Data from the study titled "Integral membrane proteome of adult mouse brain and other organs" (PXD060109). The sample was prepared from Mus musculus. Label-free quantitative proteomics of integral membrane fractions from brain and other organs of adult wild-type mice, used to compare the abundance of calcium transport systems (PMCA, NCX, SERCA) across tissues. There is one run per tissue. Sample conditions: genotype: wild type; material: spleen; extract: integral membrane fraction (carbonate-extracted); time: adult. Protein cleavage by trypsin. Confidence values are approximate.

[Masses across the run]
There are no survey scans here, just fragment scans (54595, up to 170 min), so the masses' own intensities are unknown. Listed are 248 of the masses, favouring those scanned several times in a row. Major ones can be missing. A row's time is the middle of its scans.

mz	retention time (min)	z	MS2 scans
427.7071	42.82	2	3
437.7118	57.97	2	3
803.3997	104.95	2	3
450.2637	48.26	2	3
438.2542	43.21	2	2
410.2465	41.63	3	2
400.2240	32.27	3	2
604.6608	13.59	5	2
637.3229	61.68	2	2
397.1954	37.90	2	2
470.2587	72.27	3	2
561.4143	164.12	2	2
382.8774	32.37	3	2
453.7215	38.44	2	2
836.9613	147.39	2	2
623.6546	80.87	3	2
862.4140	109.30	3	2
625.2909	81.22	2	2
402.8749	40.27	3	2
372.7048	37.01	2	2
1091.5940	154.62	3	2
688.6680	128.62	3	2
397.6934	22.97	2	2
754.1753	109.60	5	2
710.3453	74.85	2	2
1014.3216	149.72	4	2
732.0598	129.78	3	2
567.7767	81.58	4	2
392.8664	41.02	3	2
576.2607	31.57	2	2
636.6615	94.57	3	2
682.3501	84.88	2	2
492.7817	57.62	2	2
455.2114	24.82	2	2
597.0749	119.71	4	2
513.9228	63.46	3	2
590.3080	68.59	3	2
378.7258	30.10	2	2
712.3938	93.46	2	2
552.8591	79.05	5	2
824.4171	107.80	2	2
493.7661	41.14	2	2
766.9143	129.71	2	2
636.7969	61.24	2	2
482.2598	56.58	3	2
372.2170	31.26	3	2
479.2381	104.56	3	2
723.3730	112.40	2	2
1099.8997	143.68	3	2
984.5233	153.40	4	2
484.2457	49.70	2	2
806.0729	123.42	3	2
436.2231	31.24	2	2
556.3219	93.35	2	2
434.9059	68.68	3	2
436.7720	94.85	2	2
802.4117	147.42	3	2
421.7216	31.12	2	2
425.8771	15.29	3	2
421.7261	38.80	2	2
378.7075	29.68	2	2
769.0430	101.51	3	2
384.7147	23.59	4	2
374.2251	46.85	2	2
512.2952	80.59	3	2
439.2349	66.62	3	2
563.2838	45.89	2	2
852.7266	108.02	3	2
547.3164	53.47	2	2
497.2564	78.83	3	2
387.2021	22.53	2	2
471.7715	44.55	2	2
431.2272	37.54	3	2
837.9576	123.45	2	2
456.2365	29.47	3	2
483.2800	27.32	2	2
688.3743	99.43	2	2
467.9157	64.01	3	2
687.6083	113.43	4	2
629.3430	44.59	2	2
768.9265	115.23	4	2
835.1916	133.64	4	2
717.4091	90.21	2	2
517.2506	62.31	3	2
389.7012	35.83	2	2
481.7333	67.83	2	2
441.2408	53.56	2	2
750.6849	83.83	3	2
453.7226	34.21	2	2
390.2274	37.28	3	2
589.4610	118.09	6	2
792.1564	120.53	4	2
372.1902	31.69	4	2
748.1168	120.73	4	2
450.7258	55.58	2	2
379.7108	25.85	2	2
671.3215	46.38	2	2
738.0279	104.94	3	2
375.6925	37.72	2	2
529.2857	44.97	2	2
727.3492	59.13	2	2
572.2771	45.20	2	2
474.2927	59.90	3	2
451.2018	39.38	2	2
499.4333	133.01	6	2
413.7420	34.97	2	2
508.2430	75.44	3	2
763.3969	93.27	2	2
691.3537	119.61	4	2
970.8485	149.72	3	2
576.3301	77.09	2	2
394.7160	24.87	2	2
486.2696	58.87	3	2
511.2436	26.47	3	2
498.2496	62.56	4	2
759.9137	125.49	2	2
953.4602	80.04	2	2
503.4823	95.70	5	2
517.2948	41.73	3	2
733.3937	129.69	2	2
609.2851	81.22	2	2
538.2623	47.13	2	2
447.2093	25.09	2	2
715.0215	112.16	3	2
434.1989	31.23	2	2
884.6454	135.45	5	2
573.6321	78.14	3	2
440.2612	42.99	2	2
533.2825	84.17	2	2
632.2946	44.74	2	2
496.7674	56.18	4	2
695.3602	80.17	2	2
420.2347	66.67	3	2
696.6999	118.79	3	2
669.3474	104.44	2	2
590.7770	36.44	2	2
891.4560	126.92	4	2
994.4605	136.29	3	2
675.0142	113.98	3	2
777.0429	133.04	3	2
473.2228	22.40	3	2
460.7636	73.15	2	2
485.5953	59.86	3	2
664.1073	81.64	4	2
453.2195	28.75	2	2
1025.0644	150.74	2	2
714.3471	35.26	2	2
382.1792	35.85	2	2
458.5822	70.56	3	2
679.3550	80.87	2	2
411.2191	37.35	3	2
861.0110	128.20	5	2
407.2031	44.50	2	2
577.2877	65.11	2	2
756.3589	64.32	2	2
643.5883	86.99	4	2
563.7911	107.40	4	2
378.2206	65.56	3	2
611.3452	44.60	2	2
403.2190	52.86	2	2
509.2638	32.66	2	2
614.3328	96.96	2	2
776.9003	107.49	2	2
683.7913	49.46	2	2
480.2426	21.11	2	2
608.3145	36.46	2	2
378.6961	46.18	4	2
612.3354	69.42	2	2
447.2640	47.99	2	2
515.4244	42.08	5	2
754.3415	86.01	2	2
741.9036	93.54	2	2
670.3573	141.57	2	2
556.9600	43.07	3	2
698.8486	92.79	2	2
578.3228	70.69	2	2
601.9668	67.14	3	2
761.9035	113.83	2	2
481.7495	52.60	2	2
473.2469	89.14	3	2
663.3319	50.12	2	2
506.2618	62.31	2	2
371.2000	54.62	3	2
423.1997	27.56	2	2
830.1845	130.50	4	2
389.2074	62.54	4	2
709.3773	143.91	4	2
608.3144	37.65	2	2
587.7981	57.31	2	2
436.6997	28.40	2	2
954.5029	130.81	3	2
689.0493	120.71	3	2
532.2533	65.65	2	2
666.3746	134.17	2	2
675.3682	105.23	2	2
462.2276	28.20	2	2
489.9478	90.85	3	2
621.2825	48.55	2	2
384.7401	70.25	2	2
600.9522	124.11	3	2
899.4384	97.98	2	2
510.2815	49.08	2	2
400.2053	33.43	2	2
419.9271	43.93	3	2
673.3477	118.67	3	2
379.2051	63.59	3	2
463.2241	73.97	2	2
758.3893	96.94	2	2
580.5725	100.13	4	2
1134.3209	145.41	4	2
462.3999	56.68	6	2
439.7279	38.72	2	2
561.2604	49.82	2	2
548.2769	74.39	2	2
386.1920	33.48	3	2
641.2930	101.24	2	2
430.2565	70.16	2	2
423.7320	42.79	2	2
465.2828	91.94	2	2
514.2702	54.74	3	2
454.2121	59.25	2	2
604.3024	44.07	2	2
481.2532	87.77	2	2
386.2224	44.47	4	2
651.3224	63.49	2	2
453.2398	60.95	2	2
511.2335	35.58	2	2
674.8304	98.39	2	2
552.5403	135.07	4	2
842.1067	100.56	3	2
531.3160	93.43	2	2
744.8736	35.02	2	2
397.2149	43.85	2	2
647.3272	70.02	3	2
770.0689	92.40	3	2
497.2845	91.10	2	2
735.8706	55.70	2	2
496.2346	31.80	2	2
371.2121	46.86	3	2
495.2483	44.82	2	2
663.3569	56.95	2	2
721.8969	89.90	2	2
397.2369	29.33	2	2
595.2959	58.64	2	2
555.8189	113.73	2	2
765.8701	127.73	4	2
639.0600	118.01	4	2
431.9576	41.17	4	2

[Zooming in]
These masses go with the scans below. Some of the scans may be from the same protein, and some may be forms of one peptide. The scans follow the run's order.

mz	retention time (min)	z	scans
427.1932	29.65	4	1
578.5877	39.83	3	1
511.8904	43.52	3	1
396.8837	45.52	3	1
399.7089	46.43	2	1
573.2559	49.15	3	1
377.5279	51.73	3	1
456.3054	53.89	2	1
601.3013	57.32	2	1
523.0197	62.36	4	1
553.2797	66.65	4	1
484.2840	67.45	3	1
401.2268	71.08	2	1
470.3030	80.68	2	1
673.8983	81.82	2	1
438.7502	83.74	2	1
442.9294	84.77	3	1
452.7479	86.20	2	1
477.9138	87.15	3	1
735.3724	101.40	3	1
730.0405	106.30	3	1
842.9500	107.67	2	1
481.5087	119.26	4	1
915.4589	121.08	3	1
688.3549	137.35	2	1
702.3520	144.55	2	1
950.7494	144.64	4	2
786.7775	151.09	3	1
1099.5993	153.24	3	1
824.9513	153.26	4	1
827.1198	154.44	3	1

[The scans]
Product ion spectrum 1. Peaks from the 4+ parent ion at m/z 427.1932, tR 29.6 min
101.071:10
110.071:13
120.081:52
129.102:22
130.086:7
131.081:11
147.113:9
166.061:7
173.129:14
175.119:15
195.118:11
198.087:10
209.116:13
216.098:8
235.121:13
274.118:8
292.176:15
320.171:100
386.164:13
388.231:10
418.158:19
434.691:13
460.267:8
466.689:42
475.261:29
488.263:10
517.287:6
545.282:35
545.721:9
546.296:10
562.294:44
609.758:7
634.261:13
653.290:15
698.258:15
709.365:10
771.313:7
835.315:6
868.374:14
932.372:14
Fragment ions: 175.119 [y1 +R]; 698.258 [y5]; 835.315 [y6 +H]; 418.158 [y6²⁺]; 932.372 [y7 +P]; 466.689 [y7²⁺]; 545.721 [y9²⁺ +SA]; 609.758 [y11²⁺ +GA]; 320.171 [b2 +RY]; 209.116 [b3²⁺ +P]; 488.263 [b4 +A]; 545.282 [b5 +G]; 634.261 [y5-CH4SO]; 386.164 [y6-CH4SO²⁺]; 868.374 [y7-CH4SO]; 434.691 [y7-CH4SO²⁺]; 292.176 [a2]; 460.267 [a4]; 517.287 [a5]; 198.087 [int. GAS-H2O]; 216.098 [int. GAS]; 235.121 [int. PH]; 110.071 [Imm-H]
Peptide candidates:
  RYPAGASAPHC(+57.02)EM(+15.99)SR - 0.99

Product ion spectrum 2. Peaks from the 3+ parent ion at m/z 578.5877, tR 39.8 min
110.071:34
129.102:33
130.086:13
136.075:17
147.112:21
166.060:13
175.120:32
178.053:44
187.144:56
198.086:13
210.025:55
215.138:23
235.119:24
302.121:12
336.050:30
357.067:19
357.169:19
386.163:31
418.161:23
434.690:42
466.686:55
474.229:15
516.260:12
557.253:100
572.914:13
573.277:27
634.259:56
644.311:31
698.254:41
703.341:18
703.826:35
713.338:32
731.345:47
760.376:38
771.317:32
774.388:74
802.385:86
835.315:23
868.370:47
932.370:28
Compared with scan 1, this peptide measures about 28.00 Da heavier. Shared peaks include scan 1's y1, y5, y6, y6²⁺, y7 and y7²⁺. Shifted by that mass: that scan's b4 to 516.260, b5 to 573.277.
Fragment ions: 175.120 [y1 +R]; 698.254 [y5]; 835.315 [y6 +H]; 418.161 [y6²⁺]; 932.370 [y7 +P]; 466.686 [y7²⁺]; 516.260 [b4]; 573.277 [b5 +G]; 644.311 [b6 +A]; 731.345 [b7 +S]; 802.385 [b8 +A]; 474.229 [y4-CH4SO]; 634.259 [y5-CH4SO]; 386.163 [y6-CH4SO²⁺]; 868.370 [y7-CH4SO]; 434.690 [y7-CH4SO²⁺]; 713.338 [b7-H2O]; 357.169 [b7-H2O²⁺]; 771.317 [b14-H2O²⁺]; 774.388 [a8]; 557.253 [prec-CH4SO³⁺]; 572.914 [prec-NH3³⁺]; 235.119 [int. PH]; 110.071 [Imm-H]; 136.075 [Imm-Y]
Peptide candidates:
  (+27.99)-RYPAGASAPHC(+57.02)EM(+15.99)SR - 0.65
  anything else - 0.35

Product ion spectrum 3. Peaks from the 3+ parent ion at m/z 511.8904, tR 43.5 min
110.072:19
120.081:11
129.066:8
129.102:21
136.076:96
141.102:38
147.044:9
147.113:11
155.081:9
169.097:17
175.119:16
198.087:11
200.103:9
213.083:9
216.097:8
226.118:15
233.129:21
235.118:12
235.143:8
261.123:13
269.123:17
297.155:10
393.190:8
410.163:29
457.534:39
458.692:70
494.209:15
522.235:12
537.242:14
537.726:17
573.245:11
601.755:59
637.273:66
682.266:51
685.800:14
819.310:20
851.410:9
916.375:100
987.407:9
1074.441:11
Fragment ions: 175.119 [y1 +R]; 393.190 [y3 +MS]; 522.235 [y4 +E]; 682.266 [y5 +C(+57.02)]; 410.163 [y6²⁺ +H]; 916.375 [y7 +P]; 458.692 [y7²⁺]; 987.407 [y8 +A]; 494.209 [y8²⁺]; 1074.441 [y9 +S]; 537.726 [y9²⁺]; 573.245 [y10²⁺ +A]; 601.755 [y11²⁺ +G]; 637.273 [y12²⁺ +A]; 685.800 [y13²⁺ +P]; 457.534 [y13³⁺]; 261.123 [b2 +YP]; 233.129 [a2]; 129.066 [int. AG]; 141.102 [int. PA-CO]; 169.097 [int. PA]; 198.087 [int. GAS-H2O]; 200.103 [int. AGA]; 216.097 [int. GAS]; 226.118 [int. PAG]; 235.118 [int. PH]; 297.155 [int. PAGA]; 110.072 [Imm-H]; 136.076 [Imm-Y]
Peptide candidates:
  YPAGASAPHC(+57.02)EMSR - 0.99

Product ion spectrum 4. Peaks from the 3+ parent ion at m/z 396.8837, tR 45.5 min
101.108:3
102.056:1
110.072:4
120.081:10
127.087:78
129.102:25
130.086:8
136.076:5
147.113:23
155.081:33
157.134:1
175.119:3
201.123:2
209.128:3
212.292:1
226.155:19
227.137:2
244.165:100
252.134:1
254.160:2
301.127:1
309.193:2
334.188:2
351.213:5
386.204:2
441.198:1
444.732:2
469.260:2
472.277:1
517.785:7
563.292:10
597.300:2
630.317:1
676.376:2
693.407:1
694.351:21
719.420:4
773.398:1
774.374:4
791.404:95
Fragment ions: 147.113 [y1 +K]; 244.165 [y2 +P]; 472.277 [y4 +LD]; 469.260 [y8²⁺]; 517.785 [y9²⁺ +P]; 155.081 [b2 +GP]; 252.134 [b3 +P]; 129.102 [y1-H2O]; 130.086 [y1-NH3]; 226.155 [y2-H2O]; 227.137 [y2-NH3]; 127.087 [a2]; 254.160 [int. PR]; 351.213 [int. PPR]; 441.198 [int. PDLD]; 563.292 [int. PPRPD]; 676.376 [int. PPRPDL]; 694.351 [int. PRPDLD]; 101.108 [Imm-K]
Peptide candidates:
  GPPPRPDLDPK - 0.99

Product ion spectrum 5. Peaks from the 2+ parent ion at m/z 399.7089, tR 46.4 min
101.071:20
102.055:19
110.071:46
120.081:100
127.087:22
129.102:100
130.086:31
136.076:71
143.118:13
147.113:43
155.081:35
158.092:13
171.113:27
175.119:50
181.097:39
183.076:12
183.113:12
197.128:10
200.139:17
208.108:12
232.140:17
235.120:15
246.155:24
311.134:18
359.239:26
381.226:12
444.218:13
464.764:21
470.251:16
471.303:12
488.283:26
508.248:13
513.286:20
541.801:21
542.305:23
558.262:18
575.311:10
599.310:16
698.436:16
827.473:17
Fragment ions: 175.119 [y1 +R]; 246.155 [y2 +A]; 359.239 [y3 +L]; 488.283 [y4 +E]; 183.076 [b2 +(-17.03)-QA]; 311.134 [b3 +Q]; 158.092 [y1-NH3]; 599.310 [y5-NH3]; 155.081 [a2]; 101.071 [Imm-Q]; 102.055 [Imm-E]
Peptide candidates:
  (-17.03)-QAQELAR - 0.98

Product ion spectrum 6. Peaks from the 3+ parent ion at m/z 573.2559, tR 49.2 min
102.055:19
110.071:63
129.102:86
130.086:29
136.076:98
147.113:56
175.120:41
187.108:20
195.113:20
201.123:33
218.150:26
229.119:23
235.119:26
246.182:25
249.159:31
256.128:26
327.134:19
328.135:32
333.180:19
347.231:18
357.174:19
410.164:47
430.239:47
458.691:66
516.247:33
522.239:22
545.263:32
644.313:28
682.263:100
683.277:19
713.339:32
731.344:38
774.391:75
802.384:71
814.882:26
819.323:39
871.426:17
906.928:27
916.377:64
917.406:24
Compared with scan 3, this peptide measures about 184.10 Da heavier. The peaks in common include scan 3's y1, y4, y5, y6²⁺, y7 and y7²⁺.
Fragment ions: 175.120 [y1 +R]; 522.239 [y4 +EMS]; 682.263 [y5 +C(+57.02)]; 819.323 [y6 +H]; 410.164 [y6²⁺]; 916.377 [y7 +P]; 458.691 [y7²⁺]; 644.313 [b6]; 731.344 [b7 +S]; 802.384 [b8 +A]; 713.339 [b7-H2O]; 357.174 [b7-H2O²⁺]; 774.391 [a8]; 235.119 [int. PH]; 256.128 [int. SAP]; 102.055 [Imm-E]; 110.071 [Imm-H]; 136.076 [Imm-Y]
Peptide candidates:
  (+27.99)-RYPAGASAPHC(+57.02)EMSR - 0.60
  anything else - 0.40

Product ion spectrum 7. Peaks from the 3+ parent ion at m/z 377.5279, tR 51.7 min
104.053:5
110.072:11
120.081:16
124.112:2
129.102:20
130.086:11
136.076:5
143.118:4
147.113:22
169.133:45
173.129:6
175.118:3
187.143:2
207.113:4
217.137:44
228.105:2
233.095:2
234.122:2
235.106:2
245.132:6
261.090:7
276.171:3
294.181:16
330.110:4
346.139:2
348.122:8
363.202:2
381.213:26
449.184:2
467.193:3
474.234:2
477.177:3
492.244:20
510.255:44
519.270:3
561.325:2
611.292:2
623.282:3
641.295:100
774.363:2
Fragment ions: -
Peptide candidates: no peptide assigned

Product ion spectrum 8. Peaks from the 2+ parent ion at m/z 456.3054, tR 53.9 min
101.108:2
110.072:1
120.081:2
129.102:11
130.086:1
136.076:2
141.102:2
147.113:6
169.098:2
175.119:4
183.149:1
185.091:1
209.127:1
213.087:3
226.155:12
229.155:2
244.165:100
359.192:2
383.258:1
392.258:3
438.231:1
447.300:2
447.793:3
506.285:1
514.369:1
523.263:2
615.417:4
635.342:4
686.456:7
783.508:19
Fragment ions: 175.119 [y1 +R]; 514.369 [y4 +LLL]; 615.417 [y5 +T]; 686.456 [y6 +A]; 783.508 [y7 +P]; 392.258 [y7²⁺]; 226.155 [b2 +KP]; 209.127 [b2-NH3]; 101.108 [a1]; 447.300 [prec-H2O²⁺]; 447.793 [prec-NH3²⁺]
Peptide candidates:
  KPATLLLR - 0.99

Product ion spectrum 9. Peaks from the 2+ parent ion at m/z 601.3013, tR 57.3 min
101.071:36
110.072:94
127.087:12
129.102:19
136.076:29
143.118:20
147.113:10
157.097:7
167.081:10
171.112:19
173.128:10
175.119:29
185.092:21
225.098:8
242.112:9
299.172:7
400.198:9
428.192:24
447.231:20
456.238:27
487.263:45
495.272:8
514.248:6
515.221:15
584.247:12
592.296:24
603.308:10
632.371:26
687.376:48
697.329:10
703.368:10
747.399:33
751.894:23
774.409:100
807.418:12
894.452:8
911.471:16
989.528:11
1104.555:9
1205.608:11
Fragment ions: 175.119 [y1 +R]; 487.263 [y5]; 687.376 [y7 +SL]; 774.409 [y8 +S]; 911.471 [y9 +H]; 456.238 [y9²⁺]; 428.192 [b3 +(+27.99)-VYH]; 515.221 [b4 +S]; 514.248 [b10²⁺]; 894.452 [y9-NH3]; 447.231 [y9-H2O²⁺]; 584.247 [b5-H2O]; 697.329 [b6-H2O]; 400.198 [a3]; 592.296 [prec-H2O²⁺]; 225.098 [int. HS]; 110.072 [Imm-H]; 136.076 [Imm-Y]
Peptide candidates:
  (+27.99)-VYHSSLPASGR - 0.90

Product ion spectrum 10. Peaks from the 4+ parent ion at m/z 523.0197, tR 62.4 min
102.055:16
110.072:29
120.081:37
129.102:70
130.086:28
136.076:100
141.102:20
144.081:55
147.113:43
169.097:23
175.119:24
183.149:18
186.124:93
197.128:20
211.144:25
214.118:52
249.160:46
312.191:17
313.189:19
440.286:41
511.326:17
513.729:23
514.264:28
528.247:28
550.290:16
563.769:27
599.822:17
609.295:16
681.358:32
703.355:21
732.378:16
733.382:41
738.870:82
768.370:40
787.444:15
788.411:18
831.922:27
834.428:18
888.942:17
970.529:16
Fragment ions: 147.113 [y1 +K]; 970.529 [y8]; 550.290 [y9²⁺ +E]; 599.822 [y10²⁺ +V]; 681.358 [y11²⁺ +Y]; 738.870 [y12²⁺ +D]; 788.411 [y13²⁺ +V]; 831.922 [y14²⁺ +S]; 888.942 [y15²⁺ +N]; 214.118 [b2 +NV]; 313.189 [b3 +V]; 514.264 [b5 +NS]; 129.102 [y1-H2O]; 130.086 [y1-NH3]; 186.124 [a2]; 102.055 [Imm-E]; 110.072 [Imm-H]; 136.076 [Imm-Y]
Peptide candidates:
  NVVNSVDYVEHAKEETKK - 0.99

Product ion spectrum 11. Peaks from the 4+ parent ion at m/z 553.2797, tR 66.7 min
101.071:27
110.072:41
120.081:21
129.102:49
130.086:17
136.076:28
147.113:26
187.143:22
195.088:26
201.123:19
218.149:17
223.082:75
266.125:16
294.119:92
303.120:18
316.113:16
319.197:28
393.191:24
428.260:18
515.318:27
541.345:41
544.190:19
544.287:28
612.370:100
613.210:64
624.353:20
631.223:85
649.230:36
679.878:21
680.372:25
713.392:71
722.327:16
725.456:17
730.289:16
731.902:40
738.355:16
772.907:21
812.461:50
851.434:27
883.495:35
Fragment ions: 147.113 [y1 +K]; 218.149 [y2 +A]; 319.197 [y3 +T]; 515.318 [y5 +PV]; 612.370 [y6 +P]; 725.456 [y7 +L]; 624.353 [y12²⁺]; 731.902 [y14²⁺ +SQ]; 303.120 [b2 +(+27.99)-HH]; 649.230 [b6]; 129.102 [y1-H2O]; 130.086 [y1-NH3]; 201.123 [y2-NH3]; 679.878 [y13-NH3²⁺]; 544.190 [b5-H2O]; 631.223 [b6-H2O]; 316.113 [b6-H2O²⁺]; 730.289 [b7-H2O]; 195.088 [int. GH]; 101.071 [Imm-Q]; 110.072 [Imm-H]
Peptide candidates:
  (+27.99)-HHSDGSVSQSGHLQLPPVTAK - 0.90

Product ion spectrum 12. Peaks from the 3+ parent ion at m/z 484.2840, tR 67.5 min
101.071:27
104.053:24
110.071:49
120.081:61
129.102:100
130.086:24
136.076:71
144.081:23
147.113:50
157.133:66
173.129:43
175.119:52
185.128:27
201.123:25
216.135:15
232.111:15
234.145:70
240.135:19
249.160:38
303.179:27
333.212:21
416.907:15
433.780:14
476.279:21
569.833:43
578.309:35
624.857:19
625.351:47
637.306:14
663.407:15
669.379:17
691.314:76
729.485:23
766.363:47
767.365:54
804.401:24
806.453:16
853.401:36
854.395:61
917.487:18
Fragment ions: 147.113 [y1 +K]; 234.145 [y2 +S]; 333.212 [y3 +V]; 729.485 [y7]; 433.780 [y8²⁺ +H]; 569.833 [y12²⁺]; 669.379 [y14²⁺ +AQ]; 185.128 [b2 +LA]; 129.102 [y1-H2O]; 130.086 [y1-NH3]; 216.135 [y2-H2O]; 624.857 [y13-H2O²⁺]; 625.351 [y13-NH3²⁺]; 157.133 [a2]; 101.071 [Imm-Q]; 110.071 [Imm-H]
Peptide candidates:
  LAQGSGAHGLLIVSK - 0.99

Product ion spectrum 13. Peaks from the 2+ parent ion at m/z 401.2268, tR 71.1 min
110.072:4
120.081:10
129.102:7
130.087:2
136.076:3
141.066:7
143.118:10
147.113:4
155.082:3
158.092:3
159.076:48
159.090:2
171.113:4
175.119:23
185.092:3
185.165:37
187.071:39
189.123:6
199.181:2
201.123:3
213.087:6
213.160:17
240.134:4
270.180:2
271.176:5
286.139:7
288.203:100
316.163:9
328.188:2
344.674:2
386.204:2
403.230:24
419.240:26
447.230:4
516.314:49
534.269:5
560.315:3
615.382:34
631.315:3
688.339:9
Fragment ions: 175.119 [y1 +R]; 288.203 [y2 +L]; 403.230 [y3 +D]; 516.314 [y4 +L]; 615.382 [y5 +V]; 187.071 [b2 +DA]; 286.139 [b3 +V]; 158.092 [y1-NH3]; 271.176 [y2-NH3]; 386.204 [y3-NH3]; 159.076 [a2]; 143.118 [int. AV-CO]; 171.113 [int. AV]; 185.165 [int. VL-CO]; 213.160 [int. VL]; 328.188 [int. VLD]
Peptide candidates:
  DAVLDLR - 0.99

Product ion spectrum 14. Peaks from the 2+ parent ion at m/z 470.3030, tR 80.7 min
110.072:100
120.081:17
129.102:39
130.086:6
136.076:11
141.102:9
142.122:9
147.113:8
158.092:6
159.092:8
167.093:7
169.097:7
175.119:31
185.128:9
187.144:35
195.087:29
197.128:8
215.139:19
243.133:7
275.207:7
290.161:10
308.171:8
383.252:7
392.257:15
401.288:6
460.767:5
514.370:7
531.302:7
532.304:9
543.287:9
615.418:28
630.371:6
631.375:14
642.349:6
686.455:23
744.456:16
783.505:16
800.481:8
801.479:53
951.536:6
Relative to scan 8, this peptide measures about 28.00 Da heavier. Recurring here: scan 8's y1, y4, y5, y6, y7 and y7²⁺.
Fragment ions: 175.119 [y1 +R]; 401.288 [y3 +LL]; 514.370 [y4 +L]; 615.418 [y5 +T]; 686.455 [y6 +A]; 783.505 [y7 +P]; 392.257 [y7²⁺]; 158.092 [y1-NH3]; 129.102 [a1]
Peptide candidates:
  (+27.99)-KPATLLLR - 0.50
  K(+27.99)PATLLLR - 0.40

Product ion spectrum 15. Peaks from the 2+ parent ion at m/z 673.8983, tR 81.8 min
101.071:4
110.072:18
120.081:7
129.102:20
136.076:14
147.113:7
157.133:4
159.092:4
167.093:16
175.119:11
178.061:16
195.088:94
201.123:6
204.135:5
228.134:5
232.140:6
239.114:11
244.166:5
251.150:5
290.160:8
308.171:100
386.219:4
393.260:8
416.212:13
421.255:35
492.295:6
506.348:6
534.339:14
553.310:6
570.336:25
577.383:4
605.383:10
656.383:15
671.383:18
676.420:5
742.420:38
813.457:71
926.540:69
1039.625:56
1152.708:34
Fragment ions: 175.119 [y1 +R]; 232.140 [y2 +G]; 570.336 [y6]; 671.383 [y7 +T]; 742.420 [y8 +A]; 813.457 [y9 +A]; 926.540 [y10 +L]; 1039.625 [y11 +L]; 1152.708 [y12 +L]; 195.088 [b2 +GH]; 308.171 [b3 +L]; 421.255 [b4 +L]; 534.339 [b5 +L]; 605.383 [b6 +A]; 676.420 [b7 +A]; 553.310 [y6-NH3]; 290.160 [b3-H2O]; 167.093 [a2]; 393.260 [a4]; 506.348 [a5]; 577.383 [a6]; 251.150 [int. HL]; 110.072 [Imm-H]
Peptide candidates:
  GHLLLAATPGLAGR - 0.99

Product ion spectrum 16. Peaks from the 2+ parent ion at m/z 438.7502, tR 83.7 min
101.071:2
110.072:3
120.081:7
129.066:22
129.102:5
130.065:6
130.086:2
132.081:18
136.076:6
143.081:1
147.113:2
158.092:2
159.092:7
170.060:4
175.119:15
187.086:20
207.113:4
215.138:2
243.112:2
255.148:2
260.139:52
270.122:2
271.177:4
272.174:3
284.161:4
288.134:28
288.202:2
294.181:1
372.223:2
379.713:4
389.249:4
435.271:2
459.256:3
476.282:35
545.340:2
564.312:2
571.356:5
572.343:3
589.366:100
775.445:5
Fragment ions: 175.119 [y1 +R]; 288.202 [y2 +I]; 389.249 [y3 +T]; 476.282 [y4 +S]; 589.366 [y5 +L]; 775.445 [y6 +W]; 288.134 [b2 +TW]; 158.092 [y1-NH3]; 271.177 [y2-NH3]; 372.223 [y3-NH3]; 459.256 [y4-NH3]; 571.356 [y5-H2O]; 572.343 [y5-NH3]; 379.713 [y6-NH3²⁺]; 270.122 [b2-H2O]; 260.139 [a2]; 215.138 [int. TI]; 159.092 [Imm-W]
Peptide candidates:
  TWLSTIR - 0.99

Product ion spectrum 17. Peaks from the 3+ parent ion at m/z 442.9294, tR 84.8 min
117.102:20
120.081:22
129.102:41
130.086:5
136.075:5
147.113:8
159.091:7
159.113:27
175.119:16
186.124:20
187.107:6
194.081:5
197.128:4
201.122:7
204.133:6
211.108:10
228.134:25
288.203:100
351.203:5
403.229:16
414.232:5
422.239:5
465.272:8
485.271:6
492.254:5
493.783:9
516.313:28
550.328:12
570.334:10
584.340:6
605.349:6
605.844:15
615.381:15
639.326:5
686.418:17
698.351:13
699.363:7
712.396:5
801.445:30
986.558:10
Compared with scan 13, this peptide measures about 525.33 Da heavier. Recurring here: scan 13's y1, y2, y3, y4 and y5. Moved by the same mass: that scan's b2 to 712.396 (b7 here).
Fragment ions: 175.119 [y1 +R]; 288.203 [y2 +L]; 403.229 [y3 +D]; 516.313 [y4 +L]; 615.381 [y5 +V]; 686.418 [y6 +A]; 801.445 [y7 +D]; 465.272 [y8²⁺ +K]; 986.558 [y9 +G]; 493.783 [y9²⁺]; 550.328 [y10²⁺ +L]; 228.134 [b2 +VQ]; 712.396 [b7]; 485.271 [y9-NH3²⁺]; 605.349 [y11-H2O²⁺]; 605.844 [y11-NH3²⁺]; 211.108 [b2-NH3]; 186.124 [int. GK]; 414.232 [int. LGKD]
Peptide candidates:
  VQLGKDAVLDLR - 0.99

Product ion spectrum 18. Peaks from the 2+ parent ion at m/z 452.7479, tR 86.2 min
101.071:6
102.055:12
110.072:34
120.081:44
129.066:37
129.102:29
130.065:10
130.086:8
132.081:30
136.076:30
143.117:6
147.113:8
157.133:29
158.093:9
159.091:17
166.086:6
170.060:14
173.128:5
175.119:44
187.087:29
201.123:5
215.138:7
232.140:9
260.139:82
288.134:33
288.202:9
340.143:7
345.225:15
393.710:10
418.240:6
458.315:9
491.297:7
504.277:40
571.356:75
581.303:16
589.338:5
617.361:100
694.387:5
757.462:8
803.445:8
Relative to scan 16, this peptide measures about 28.00 Da heavier. Shared peaks include scan 16's b2, y1 and y2. Moved by the same mass: that scan's y4 to 504.277, y5 to 617.361, y6 to 803.445.
Fragment ions: 175.119 [y1 +R]; 288.202 [y2 +I]; 504.277 [y4 +S(+27.99)T]; 617.361 [y5 +L]; 803.445 [y6 +W]; 288.134 [b2 +TW]; 158.093 [y1-NH3]; 393.710 [y6-NH3²⁺]; 260.139 [a2]; 215.138 [int. TI]; 159.091 [Imm-W]
Peptide candidates:
  TWLS(+27.99)TIR - 0.55
  TWLST(+27.99)IR - 0.30

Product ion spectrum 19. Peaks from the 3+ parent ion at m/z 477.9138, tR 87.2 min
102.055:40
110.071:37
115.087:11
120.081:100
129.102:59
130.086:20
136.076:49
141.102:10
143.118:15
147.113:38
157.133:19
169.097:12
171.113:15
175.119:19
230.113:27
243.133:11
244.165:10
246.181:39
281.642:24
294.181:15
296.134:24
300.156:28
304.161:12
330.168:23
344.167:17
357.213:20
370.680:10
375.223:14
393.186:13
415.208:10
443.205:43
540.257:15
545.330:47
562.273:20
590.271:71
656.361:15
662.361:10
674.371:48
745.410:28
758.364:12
Fragment ions: 147.113 [y1 +K]; 246.181 [y2 +V]; 375.223 [y3 +E]; 545.330 [y5 +GL]; 674.371 [y6 +E]; 745.410 [y7 +A]; 296.134 [b3 +ASH]; 443.205 [b4 +F]; 590.271 [b5 +F]; 344.167 [b6²⁺ +P]; 758.364 [b7 +A]; 129.102 [y1-H2O]; 130.086 [y1-NH3]; 357.213 [y3-H2O]; 656.361 [y6-H2O]; 370.680 [b7-H2O²⁺]; 415.208 [a4]; 562.273 [a5]; 141.102 [int. PA-CO]; 143.118 [int. GL-CO]; 169.097 [int. PA]; 171.113 [int. GL]; 243.133 [int. LE]; 300.156 [int. EGL]; 102.055 [Imm-E]; 110.071 [Imm-H]; 120.081 [Imm-F]
Peptide candidates:
  ASHFFPAEGLEVK - 0.99

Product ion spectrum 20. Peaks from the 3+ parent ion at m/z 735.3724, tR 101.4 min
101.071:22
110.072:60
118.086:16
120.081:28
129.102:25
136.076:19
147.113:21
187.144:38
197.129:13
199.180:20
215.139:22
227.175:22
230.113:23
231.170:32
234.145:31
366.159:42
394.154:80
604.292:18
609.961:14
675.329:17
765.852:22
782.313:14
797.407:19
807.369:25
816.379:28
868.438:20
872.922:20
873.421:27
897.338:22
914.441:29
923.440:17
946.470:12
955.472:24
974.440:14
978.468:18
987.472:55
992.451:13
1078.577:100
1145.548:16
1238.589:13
Fragment ions: 118.086 [y1 +V]; 231.170 [y2 +I]; 782.313 [b6]; 897.338 [b7 +D]; 765.852 [b13²⁺]; 816.379 [b14²⁺ +T]; 872.922 [b15²⁺ +L]; 923.440 [b16²⁺ +T]; 987.472 [b17²⁺ +Q]; 807.369 [b14-H2O²⁺]; 914.441 [b16-H2O²⁺]; 978.468 [b17-H2O²⁺]; 101.071 [Imm-Q]; 110.072 [Imm-H]; 120.081 [Imm-F]; 873.421 [b15²⁺+i]
Peptide candidates:
  TM(+15.99)DRFDDHKGPTITLTQIV - 0.90

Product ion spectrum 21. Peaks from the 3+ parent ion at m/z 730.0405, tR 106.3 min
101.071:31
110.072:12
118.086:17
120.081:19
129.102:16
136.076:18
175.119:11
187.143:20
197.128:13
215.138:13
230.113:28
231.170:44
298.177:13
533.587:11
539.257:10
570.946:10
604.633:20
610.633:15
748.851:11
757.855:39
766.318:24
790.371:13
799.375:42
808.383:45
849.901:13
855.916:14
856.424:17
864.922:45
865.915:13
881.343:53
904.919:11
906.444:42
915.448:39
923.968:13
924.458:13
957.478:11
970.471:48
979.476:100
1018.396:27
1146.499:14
Compared with scan 20, this peptide measures about 16.00 Da lighter. The peaks in common include scan 20's y1 and y2. Shifted by that mass, divided by the ion's charge: scan 20's b6 to 766.318, b7 to 881.343, b13²⁺ to 757.855, b14²⁺ to 808.383, b15²⁺ to 864.922.
Fragment ions: 118.086 [y1 +V]; 231.170 [y2 +I]; 766.318 [b6]; 881.343 [b7 +D]; 1018.396 [b8 +H]; 1146.499 [b9 +K]; 757.855 [b13²⁺]; 808.383 [b14²⁺ +T]; 864.922 [b15²⁺ +L]; 915.448 [b16²⁺ +T]; 979.476 [b17²⁺ +Q]; 748.851 [b13-H2O²⁺]; 799.375 [b14-H2O²⁺]; 855.916 [b15-H2O²⁺]; 906.444 [b16-H2O²⁺]; 970.471 [b17-H2O²⁺]; 187.143 [int. TI-CO]; 197.128 [int. TI-H2O]; 215.138 [int. TI]; 230.113 [int. TQ]; 101.071 [Imm-Q]; 110.072 [Imm-H]; 120.081 [Imm-F]; 856.424 [b15-H2O²⁺+i]
Peptide candidates:
  TMDRFDDHKGPTITLTQIV - 0.99

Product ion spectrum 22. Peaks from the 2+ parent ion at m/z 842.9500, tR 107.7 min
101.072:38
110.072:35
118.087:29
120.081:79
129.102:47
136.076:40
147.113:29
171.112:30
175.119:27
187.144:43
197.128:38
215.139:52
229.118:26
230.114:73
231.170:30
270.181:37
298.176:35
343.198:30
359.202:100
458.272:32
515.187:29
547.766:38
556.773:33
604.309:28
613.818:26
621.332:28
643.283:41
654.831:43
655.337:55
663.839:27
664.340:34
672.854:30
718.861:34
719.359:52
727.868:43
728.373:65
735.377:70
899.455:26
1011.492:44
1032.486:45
Relative to scan 21, the neutral mass is about 503.21 Da lighter. The peaks in common include that scan's y1 and y2. Moved by the same mass, divided by the ion's charge: scan 21's b8 to 515.187 (b4 here), b9 to 643.283 (b5 here), b14²⁺ to 556.773 (b10²⁺ here), b16²⁺ to 663.839 (b12²⁺ here), b17²⁺ to 727.868 (b13²⁺ here).
Fragment ions: 118.087 [y1 +V]; 231.170 [y2 +I]; 515.187 [b4]; 643.283 [b5 +K]; 1011.492 [b9]; 556.773 [b10²⁺ +T]; 663.839 [b12²⁺ +LT]; 727.868 [b13²⁺ +Q]; 547.766 [b10-H2O²⁺]; 604.309 [b11-H2O²⁺]; 654.831 [b12-H2O²⁺]; 718.861 [b13-H2O²⁺]; 719.359 [b13-NH3²⁺]; 343.198 [int. LTQ]; 101.072 [Imm-Q]; 110.072 [Imm-H]; 120.081 [Imm-F]; 655.337 [b12-H2O²⁺+i]; 664.340 [b12²⁺+i]; 728.373 [b13²⁺+i]
Peptide candidates:
  FDDHKGPTITLTQIV - 0.99

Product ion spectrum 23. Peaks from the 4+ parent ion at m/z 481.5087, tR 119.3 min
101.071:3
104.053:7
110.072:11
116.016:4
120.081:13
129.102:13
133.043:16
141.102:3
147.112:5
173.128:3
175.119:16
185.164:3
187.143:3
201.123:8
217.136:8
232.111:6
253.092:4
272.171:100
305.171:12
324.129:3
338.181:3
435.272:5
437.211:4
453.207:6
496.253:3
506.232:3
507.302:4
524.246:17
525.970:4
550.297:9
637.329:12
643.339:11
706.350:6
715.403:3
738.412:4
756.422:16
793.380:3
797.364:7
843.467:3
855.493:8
Fragment ions: 175.119 [y1 +R]; 272.171 [y2 +P]; 715.403 [y6]; 843.467 [y7 +Q]; 201.123 [b2 +SL]; 338.181 [b3 +H]; 453.207 [b4 +D]; 524.246 [b5 +A]; 637.329 [b6 +L]; 797.364 [b7 +C(+57.02)]; 506.232 [b5-H2O]; 496.253 [b9-H2O²⁺]; 173.128 [a2]; 253.092 [int. HD]; 324.129 [int. HDA]; 437.211 [int. LHDA]; 101.071 [Imm-Q]; 110.072 [Imm-H]; 133.043 [Imm-C(cam)]
Peptide candidates:
  SLHDALC(+57.02)VLAQTVKDPR - 0.99

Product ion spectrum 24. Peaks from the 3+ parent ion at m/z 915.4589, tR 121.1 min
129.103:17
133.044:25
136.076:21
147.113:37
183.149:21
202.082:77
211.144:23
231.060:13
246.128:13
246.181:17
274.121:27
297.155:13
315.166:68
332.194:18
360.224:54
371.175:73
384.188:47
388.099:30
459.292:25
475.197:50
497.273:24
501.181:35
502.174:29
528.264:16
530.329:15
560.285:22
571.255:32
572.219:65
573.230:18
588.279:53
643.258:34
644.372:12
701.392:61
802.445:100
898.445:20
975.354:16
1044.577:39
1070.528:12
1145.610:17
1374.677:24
Fragment ions: 147.113 [y1 +K]; 246.181 [y2 +V]; 360.224 [y3 +N]; 459.292 [y4 +V]; 530.329 [y5 +A]; 644.372 [y6 +N]; 701.392 [y7 +G]; 802.445 [y8 +T]; 1044.577 [y10 +EI]; 1145.610 [y11 +T]; 1374.677 [y13 +DN]; 202.082 [b2 +SN]; 315.166 [b3 +L]; 475.197 [b4 +C(+57.02)]; 588.279 [b5 +L]; 129.103 [y1-H2O]; 1070.528 [y20-NH3²⁺]; 297.155 [b3-H2O]; 571.255 [b5-NH3]; 560.285 [a5]; 183.149 [int. LP-CO]; 211.144 [int. LP]; 246.128 [int. LC(+57.02)-CO]; 274.121 [int. LC(+57.02)]; 371.175 [int. C(+57.02)LP]; 528.264 [int. PTTLD]; 133.044 [Imm-C(cam)]
Peptide candidates:
  SNLC(+57.02)LPIC(+57.02)PTTLDNTEITGNAVNVK - 0.99

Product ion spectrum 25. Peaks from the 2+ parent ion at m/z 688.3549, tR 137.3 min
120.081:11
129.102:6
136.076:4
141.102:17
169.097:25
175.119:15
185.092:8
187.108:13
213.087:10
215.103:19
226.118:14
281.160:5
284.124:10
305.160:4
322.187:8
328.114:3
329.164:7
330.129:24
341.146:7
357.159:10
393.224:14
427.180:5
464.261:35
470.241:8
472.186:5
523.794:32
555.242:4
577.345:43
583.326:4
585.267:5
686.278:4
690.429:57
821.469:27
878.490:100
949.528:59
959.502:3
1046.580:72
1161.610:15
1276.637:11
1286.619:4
Fragment ions: 175.119 [y1 +R]; 322.187 [y2 +F]; 393.224 [y3 +A]; 464.261 [y4 +A]; 577.345 [y5 +L]; 690.429 [y6 +L]; 821.469 [y7 +M]; 878.490 [y8 +G]; 949.528 [y9 +A]; 1046.580 [y10 +P]; 523.794 [y10²⁺]; 1161.610 [y11 +D]; 1276.637 [y12 +D]; 215.103 [b2 +VD]; 330.129 [b3 +D]; 427.180 [b4 +P]; 555.242 [b6 +AG]; 686.278 [b7 +M]; 305.160 [y2-NH3]; 187.108 [a2]; 141.102 [int. PA-CO]; 169.097 [int. PA]; 185.092 [int. DP-CO]; 213.087 [int. DP]; 226.118 [int. PAG]; 284.124 [int. DPA]; 328.114 [int. DDP]; 341.146 [int. DPAG]; 357.159 [int. PAGM]; 470.241 [int. PAGML]; 583.326 [int. PAGMLL]; 120.081 [Imm-F]
Peptide candidates:
  VDDPAGMLLAAFR - 0.99

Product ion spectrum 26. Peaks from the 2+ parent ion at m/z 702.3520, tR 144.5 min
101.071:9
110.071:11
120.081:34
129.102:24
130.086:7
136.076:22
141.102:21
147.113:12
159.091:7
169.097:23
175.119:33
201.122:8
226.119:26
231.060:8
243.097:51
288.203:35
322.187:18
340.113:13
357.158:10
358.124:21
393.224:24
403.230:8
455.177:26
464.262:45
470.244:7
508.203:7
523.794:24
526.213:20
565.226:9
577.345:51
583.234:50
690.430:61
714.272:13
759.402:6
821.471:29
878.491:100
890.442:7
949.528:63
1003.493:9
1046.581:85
Relative to scan 25, the neutral mass is about 27.99 Da heavier. Recurring here: scan 25's y4, y5, y6, y7, y8, y9, y10 and y10²⁺. Moved by the same mass: scan 25's b2 to 243.097, b3 to 358.124, b4 to 455.177, b6 to 583.234, b7 to 714.272.
Fragment ions: 175.119 [y1 +R]; 322.187 [y2 +F]; 393.224 [y3 +A]; 464.262 [y4 +A]; 577.345 [y5 +L]; 690.430 [y6 +L]; 821.471 [y7 +M]; 878.491 [y8 +G]; 949.528 [y9 +A]; 1046.581 [y10 +P]; 523.794 [y10²⁺]; 243.097 [b2 +(+27.99)-VD]; 358.124 [b3 +D]; 455.177 [b4 +P]; 526.213 [b5 +A]; 583.234 [b6 +G]; 714.272 [b7 +M]; 340.113 [b3-H2O]; 508.203 [b5-H2O]; 565.226 [b6-H2O]; 141.102 [int. PA-CO]; 169.097 [int. PA]; 226.119 [int. PAG]; 231.060 [int. DD]; 357.158 [int. PAGM]; 470.244 [int. PAGML]; 120.081 [Imm-F]
Peptide candidates:
  (+27.99)-VDDPAGMLLAAFR - 0.90

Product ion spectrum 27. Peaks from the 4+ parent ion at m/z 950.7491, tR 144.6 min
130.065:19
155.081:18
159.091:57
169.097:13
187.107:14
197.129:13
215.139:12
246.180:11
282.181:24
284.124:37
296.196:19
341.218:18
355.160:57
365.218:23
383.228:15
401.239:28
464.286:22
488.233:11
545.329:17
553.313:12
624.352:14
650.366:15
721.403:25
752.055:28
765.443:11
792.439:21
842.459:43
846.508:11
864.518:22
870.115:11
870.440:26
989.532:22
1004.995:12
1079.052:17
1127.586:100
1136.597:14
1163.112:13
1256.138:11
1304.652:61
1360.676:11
Fragment ions: 246.180 [y2 +VK]; 545.329 [y5 +GLE]; 842.459 [y8 +PAE]; 989.532 [y9 +F]; 1136.597 [y10 +F]; 1360.676 [y12 +SH]; 1079.052 [y19²⁺]; 1127.586 [y20²⁺ +P]; 752.055 [y20³⁺]; 1163.112 [y21²⁺ +A]; 1256.138 [y23²⁺ +GE]; 1304.652 [y24²⁺ +P]; 870.115 [y24³⁺]; 187.107 [b2 +VS]; 401.239 [b4 +LT]; 765.443 [b8]; 864.518 [b9 +V]; 169.097 [b2-H2O]; 282.181 [b3-H2O]; 383.228 [b4-H2O]; 846.508 [b9-H2O]; 155.081 [int. PG]; 197.129 [int. PV]; 215.139 [int. LT]; 284.124 [int. PGE]; 296.196 [int. PVV]; 355.160 [int. APGE]; 365.218 [int. PAPV]; 464.286 [int. PAPVV]; 553.313 [int. PVVWA]; 624.352 [int. PVVWAA]; 650.366 [int. PAPVVW]; 159.091 [Imm-W]
Peptide candidates:
  VSLTPAPVVWAAPGEAPPELLC(+57.02)LASHFFPAEGLEVK - 0.90

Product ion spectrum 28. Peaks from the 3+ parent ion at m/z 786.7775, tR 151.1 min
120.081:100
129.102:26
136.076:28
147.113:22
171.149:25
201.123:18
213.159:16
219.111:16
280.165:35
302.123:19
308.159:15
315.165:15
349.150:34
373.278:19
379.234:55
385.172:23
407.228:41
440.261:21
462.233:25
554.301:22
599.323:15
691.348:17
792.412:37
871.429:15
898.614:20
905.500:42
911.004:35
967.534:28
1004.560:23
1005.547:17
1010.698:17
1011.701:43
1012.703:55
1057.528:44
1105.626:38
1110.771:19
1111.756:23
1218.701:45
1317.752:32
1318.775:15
Fragment ions: 440.261 [y4]; 554.301 [y5 +N]; 792.412 [y7 +TH]; 905.500 [y8 +L]; 1004.560 [y9 +V]; 1105.626 [y10 +T]; 1218.701 [y11 +L]; 1317.752 [y12 +V]; 911.004 [y17²⁺]; 967.534 [y18²⁺ +I]; 308.159 [b3-H2O]; 407.228 [b4-H2O]
Peptide candidates:
  EPVVITMATVVLTVLTHNPAPR - 0.90

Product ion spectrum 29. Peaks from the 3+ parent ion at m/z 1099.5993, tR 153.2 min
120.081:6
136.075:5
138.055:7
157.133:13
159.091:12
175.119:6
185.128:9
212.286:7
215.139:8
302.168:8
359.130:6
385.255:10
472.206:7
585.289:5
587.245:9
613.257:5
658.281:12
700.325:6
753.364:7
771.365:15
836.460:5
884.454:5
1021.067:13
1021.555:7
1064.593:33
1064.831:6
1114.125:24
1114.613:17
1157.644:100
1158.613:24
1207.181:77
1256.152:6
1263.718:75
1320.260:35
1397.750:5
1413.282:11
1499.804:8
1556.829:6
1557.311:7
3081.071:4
Fragment ions: 175.119 [y1 +R]; 385.255 [y3 +PL]; 836.460 [y7]; 1021.067 [y18²⁺]; 1064.593 [y19²⁺ +S]; 1114.125 [y20²⁺ +V]; 1157.644 [y21²⁺ +S]; 1207.181 [y22²⁺ +V]; 1263.718 [y23²⁺ +L]; 1320.260 [y24²⁺ +L]; 1413.282 [y25²⁺ +W]; 1556.829 [y28²⁺ +DGD]; 185.128 [b2 +AL]; 472.206 [b5 +DGD]; 658.281 [b6 +W]; 771.365 [b7 +L]; 884.454 [b8 +L]; 753.364 [b7-H2O]; 157.133 [a2]; 215.139 [int. TL]; 302.168 [int. STL]; 120.081 [Imm-F]; 159.091 [Imm-W]
Peptide candidates:
  ALDGDWLLVSVSSTLFSLSSLLRPQPEPLR - 0.90

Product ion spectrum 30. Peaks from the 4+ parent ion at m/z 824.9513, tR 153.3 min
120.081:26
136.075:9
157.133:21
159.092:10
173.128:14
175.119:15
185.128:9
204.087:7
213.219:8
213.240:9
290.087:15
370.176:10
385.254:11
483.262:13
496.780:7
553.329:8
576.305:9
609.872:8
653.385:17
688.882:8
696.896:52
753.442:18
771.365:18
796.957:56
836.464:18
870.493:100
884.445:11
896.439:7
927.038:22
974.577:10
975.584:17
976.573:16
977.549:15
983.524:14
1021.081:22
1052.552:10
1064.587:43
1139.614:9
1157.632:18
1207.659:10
Same neutral mass as scan 29, at another charge and at about the same time. Shared peaks include that scan's b7, b8, y1, y3, y7, y18²⁺, y19²⁺ and y21²⁺.
Fragment ions: 175.119 [y1 +R]; 385.254 [y3 +PL]; 836.464 [y7]; 496.780 [y8²⁺ +R]; 553.329 [y9²⁺ +L]; 609.872 [y10²⁺ +L]; 653.385 [y11²⁺ +S]; 696.896 [y12²⁺ +S]; 753.442 [y13²⁺ +L]; 796.957 [y14²⁺ +S]; 870.493 [y15²⁺ +F]; 927.038 [y16²⁺ +L]; 977.549 [y17²⁺ +T]; 1021.081 [y18²⁺ +S]; 1064.587 [y19²⁺ +S]; 1157.632 [y21²⁺ +SV]; 185.128 [b2 +AL]; 771.365 [b7]; 884.445 [b8 +L]; 983.524 [b9 +V]; 1052.552 [b10-H2O]; 157.133 [a2]; 120.081 [Imm-F]; 159.092 [Imm-W]
Peptide candidates:
  ALDGDWLLVSVSSTLFSLSSLLRPQPEPLR - 0.99

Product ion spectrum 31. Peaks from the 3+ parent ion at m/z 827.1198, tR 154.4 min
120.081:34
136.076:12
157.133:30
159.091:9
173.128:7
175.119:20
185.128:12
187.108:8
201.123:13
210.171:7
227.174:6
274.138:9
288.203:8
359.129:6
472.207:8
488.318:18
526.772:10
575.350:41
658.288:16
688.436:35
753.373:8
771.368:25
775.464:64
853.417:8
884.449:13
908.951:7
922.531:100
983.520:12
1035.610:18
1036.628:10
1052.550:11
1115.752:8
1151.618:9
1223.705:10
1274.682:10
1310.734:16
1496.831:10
Against scan 29, the neutral mass is about 817.44 Da lighter. Shared peaks include that scan's b2, b5, b6, b7, b8 and y1.
Fragment ions: 175.119 [y1 +R]; 288.203 [y2 +L]; 488.318 [y4 +SL]; 575.350 [y5 +S]; 688.436 [y6 +L]; 775.464 [y7 +S]; 922.531 [y8 +F]; 1035.610 [y9 +L]; 1223.705 [y11 +ST]; 1310.734 [y12 +S]; 1496.831 [y14 +SV]; 185.128 [b2 +AL]; 472.207 [b5 +DGD]; 658.288 [b6 +W]; 771.368 [b7 +L]; 884.449 [b8 +L]; 983.520 [b9 +V]; 1052.550 [b10-H2O]; 1151.618 [b11-H2O]; 157.133 [a2]; 173.128 [int. SL-CO]; 187.108 [int. VS]; 201.123 [int. SL]; 227.174 [int. LL]; 274.138 [int. SVS]; 120.081 [Imm-F]; 159.091 [Imm-W]
Peptide candidates:
  ALDGDWLLVSVSSTLFSLSSLLR - 0.99

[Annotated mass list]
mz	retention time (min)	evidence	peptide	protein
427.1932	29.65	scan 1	RYPAGASAPHC(+57.02)EM(+15.99)SR	Tapbp
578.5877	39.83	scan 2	(+27.99)-RYPAGASAPHC(+57.02)EM(+15.99)SR (uncertain)	Tapbp, if the peptide is right
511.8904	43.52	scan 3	YPAGASAPHC(+57.02)EMSR	Tapbp
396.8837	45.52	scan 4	GPPPRPDLDPK	Tapbp
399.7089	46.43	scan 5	(-17.03)-QAQELAR	Kras (or a close relative)
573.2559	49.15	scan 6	(+27.99)-RYPAGASAPHC(+57.02)EMSR (uncertain)	Tapbp, if the peptide is right
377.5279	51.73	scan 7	unknown	-
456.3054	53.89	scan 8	KPATLLLR	Tapbp
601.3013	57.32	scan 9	(+27.99)-VYHSSLPASGR	Tapbp
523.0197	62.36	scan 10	NVVNSVDYVEHAKEETKK	Stx2
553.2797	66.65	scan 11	(+27.99)-HHSDGSVSQSGHLQLPPVTAK	Tapbp
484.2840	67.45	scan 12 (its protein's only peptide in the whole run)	LAQGSGAHGLLIVSK	Sppl2b (rests on one peptide)
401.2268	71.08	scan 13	DAVLDLR	Tapbp
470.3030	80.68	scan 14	(+27.99)-KPATLLLR (site uncertain)	Tapbp
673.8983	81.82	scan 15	GHLLLAATPGLAGR	Tapbp
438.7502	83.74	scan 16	TWLSTIR	Tapbp
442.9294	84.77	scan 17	VQLGKDAVLDLR	Tapbp
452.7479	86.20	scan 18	TWLS(+27.99)TIR (site uncertain)	Tapbp
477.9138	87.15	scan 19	ASHFFPAEGLEVK	Tapbp
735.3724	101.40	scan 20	TM(+15.99)DRFDDHKGPTITLTQIV	Atp6ap1
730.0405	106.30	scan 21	TMDRFDDHKGPTITLTQIV	Atp6ap1
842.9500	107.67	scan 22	FDDHKGPTITLTQIV	Atp6ap1
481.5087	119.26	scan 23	SLHDALC(+57.02)VLAQTVKDPR	Cct2
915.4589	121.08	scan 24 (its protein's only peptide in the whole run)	SNLC(+57.02)LPIC(+57.02)PTTLDNTEITGNAVNVK	Ly6g (rests on one peptide)
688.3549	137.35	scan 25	VDDPAGMLLAAFR	Tapbp
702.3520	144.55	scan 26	(+27.99)-VDDPAGMLLAAFR	Tapbp
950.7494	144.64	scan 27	VSLTPAPVVWAAPGEAPPELLC(+57.02)LASHFFPAEGLEVK	Tapbp
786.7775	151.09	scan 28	EPVVITMATVVLTVLTHNPAPR	Tapbp
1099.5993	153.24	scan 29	ALDGDWLLVSVSSTLFSLSSLLRPQPEPLR	Tapbp
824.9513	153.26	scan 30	ALDGDWLLVSVSSTLFSLSSLLRPQPEPLR	Tapbp
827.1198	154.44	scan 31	ALDGDWLLVSVSSTLFSLSSLLR	Tapbp

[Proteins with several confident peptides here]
- Scans 1, 3, 4, 8, 9, 11, 13, 14, 15, 16, 17, 18, 19, 25, 26, 27, 28, 29, 30 and 31: 16 peptides of Tapasin (Tapbp, Q9R233). These scans cover residues 44-51, 56-66, 71-98, 121-184, 217-230, 297-332, 350-377 and 387-397 of its 465 residues. Scans 2 and 6 may belong here too.
- Scans 20, 21 and 22: 2 peptides of V-type proton ATPase subunit S1 (Atp6ap1, Q9R1Q9). These scans cover residues 445-463 of its 463 residues.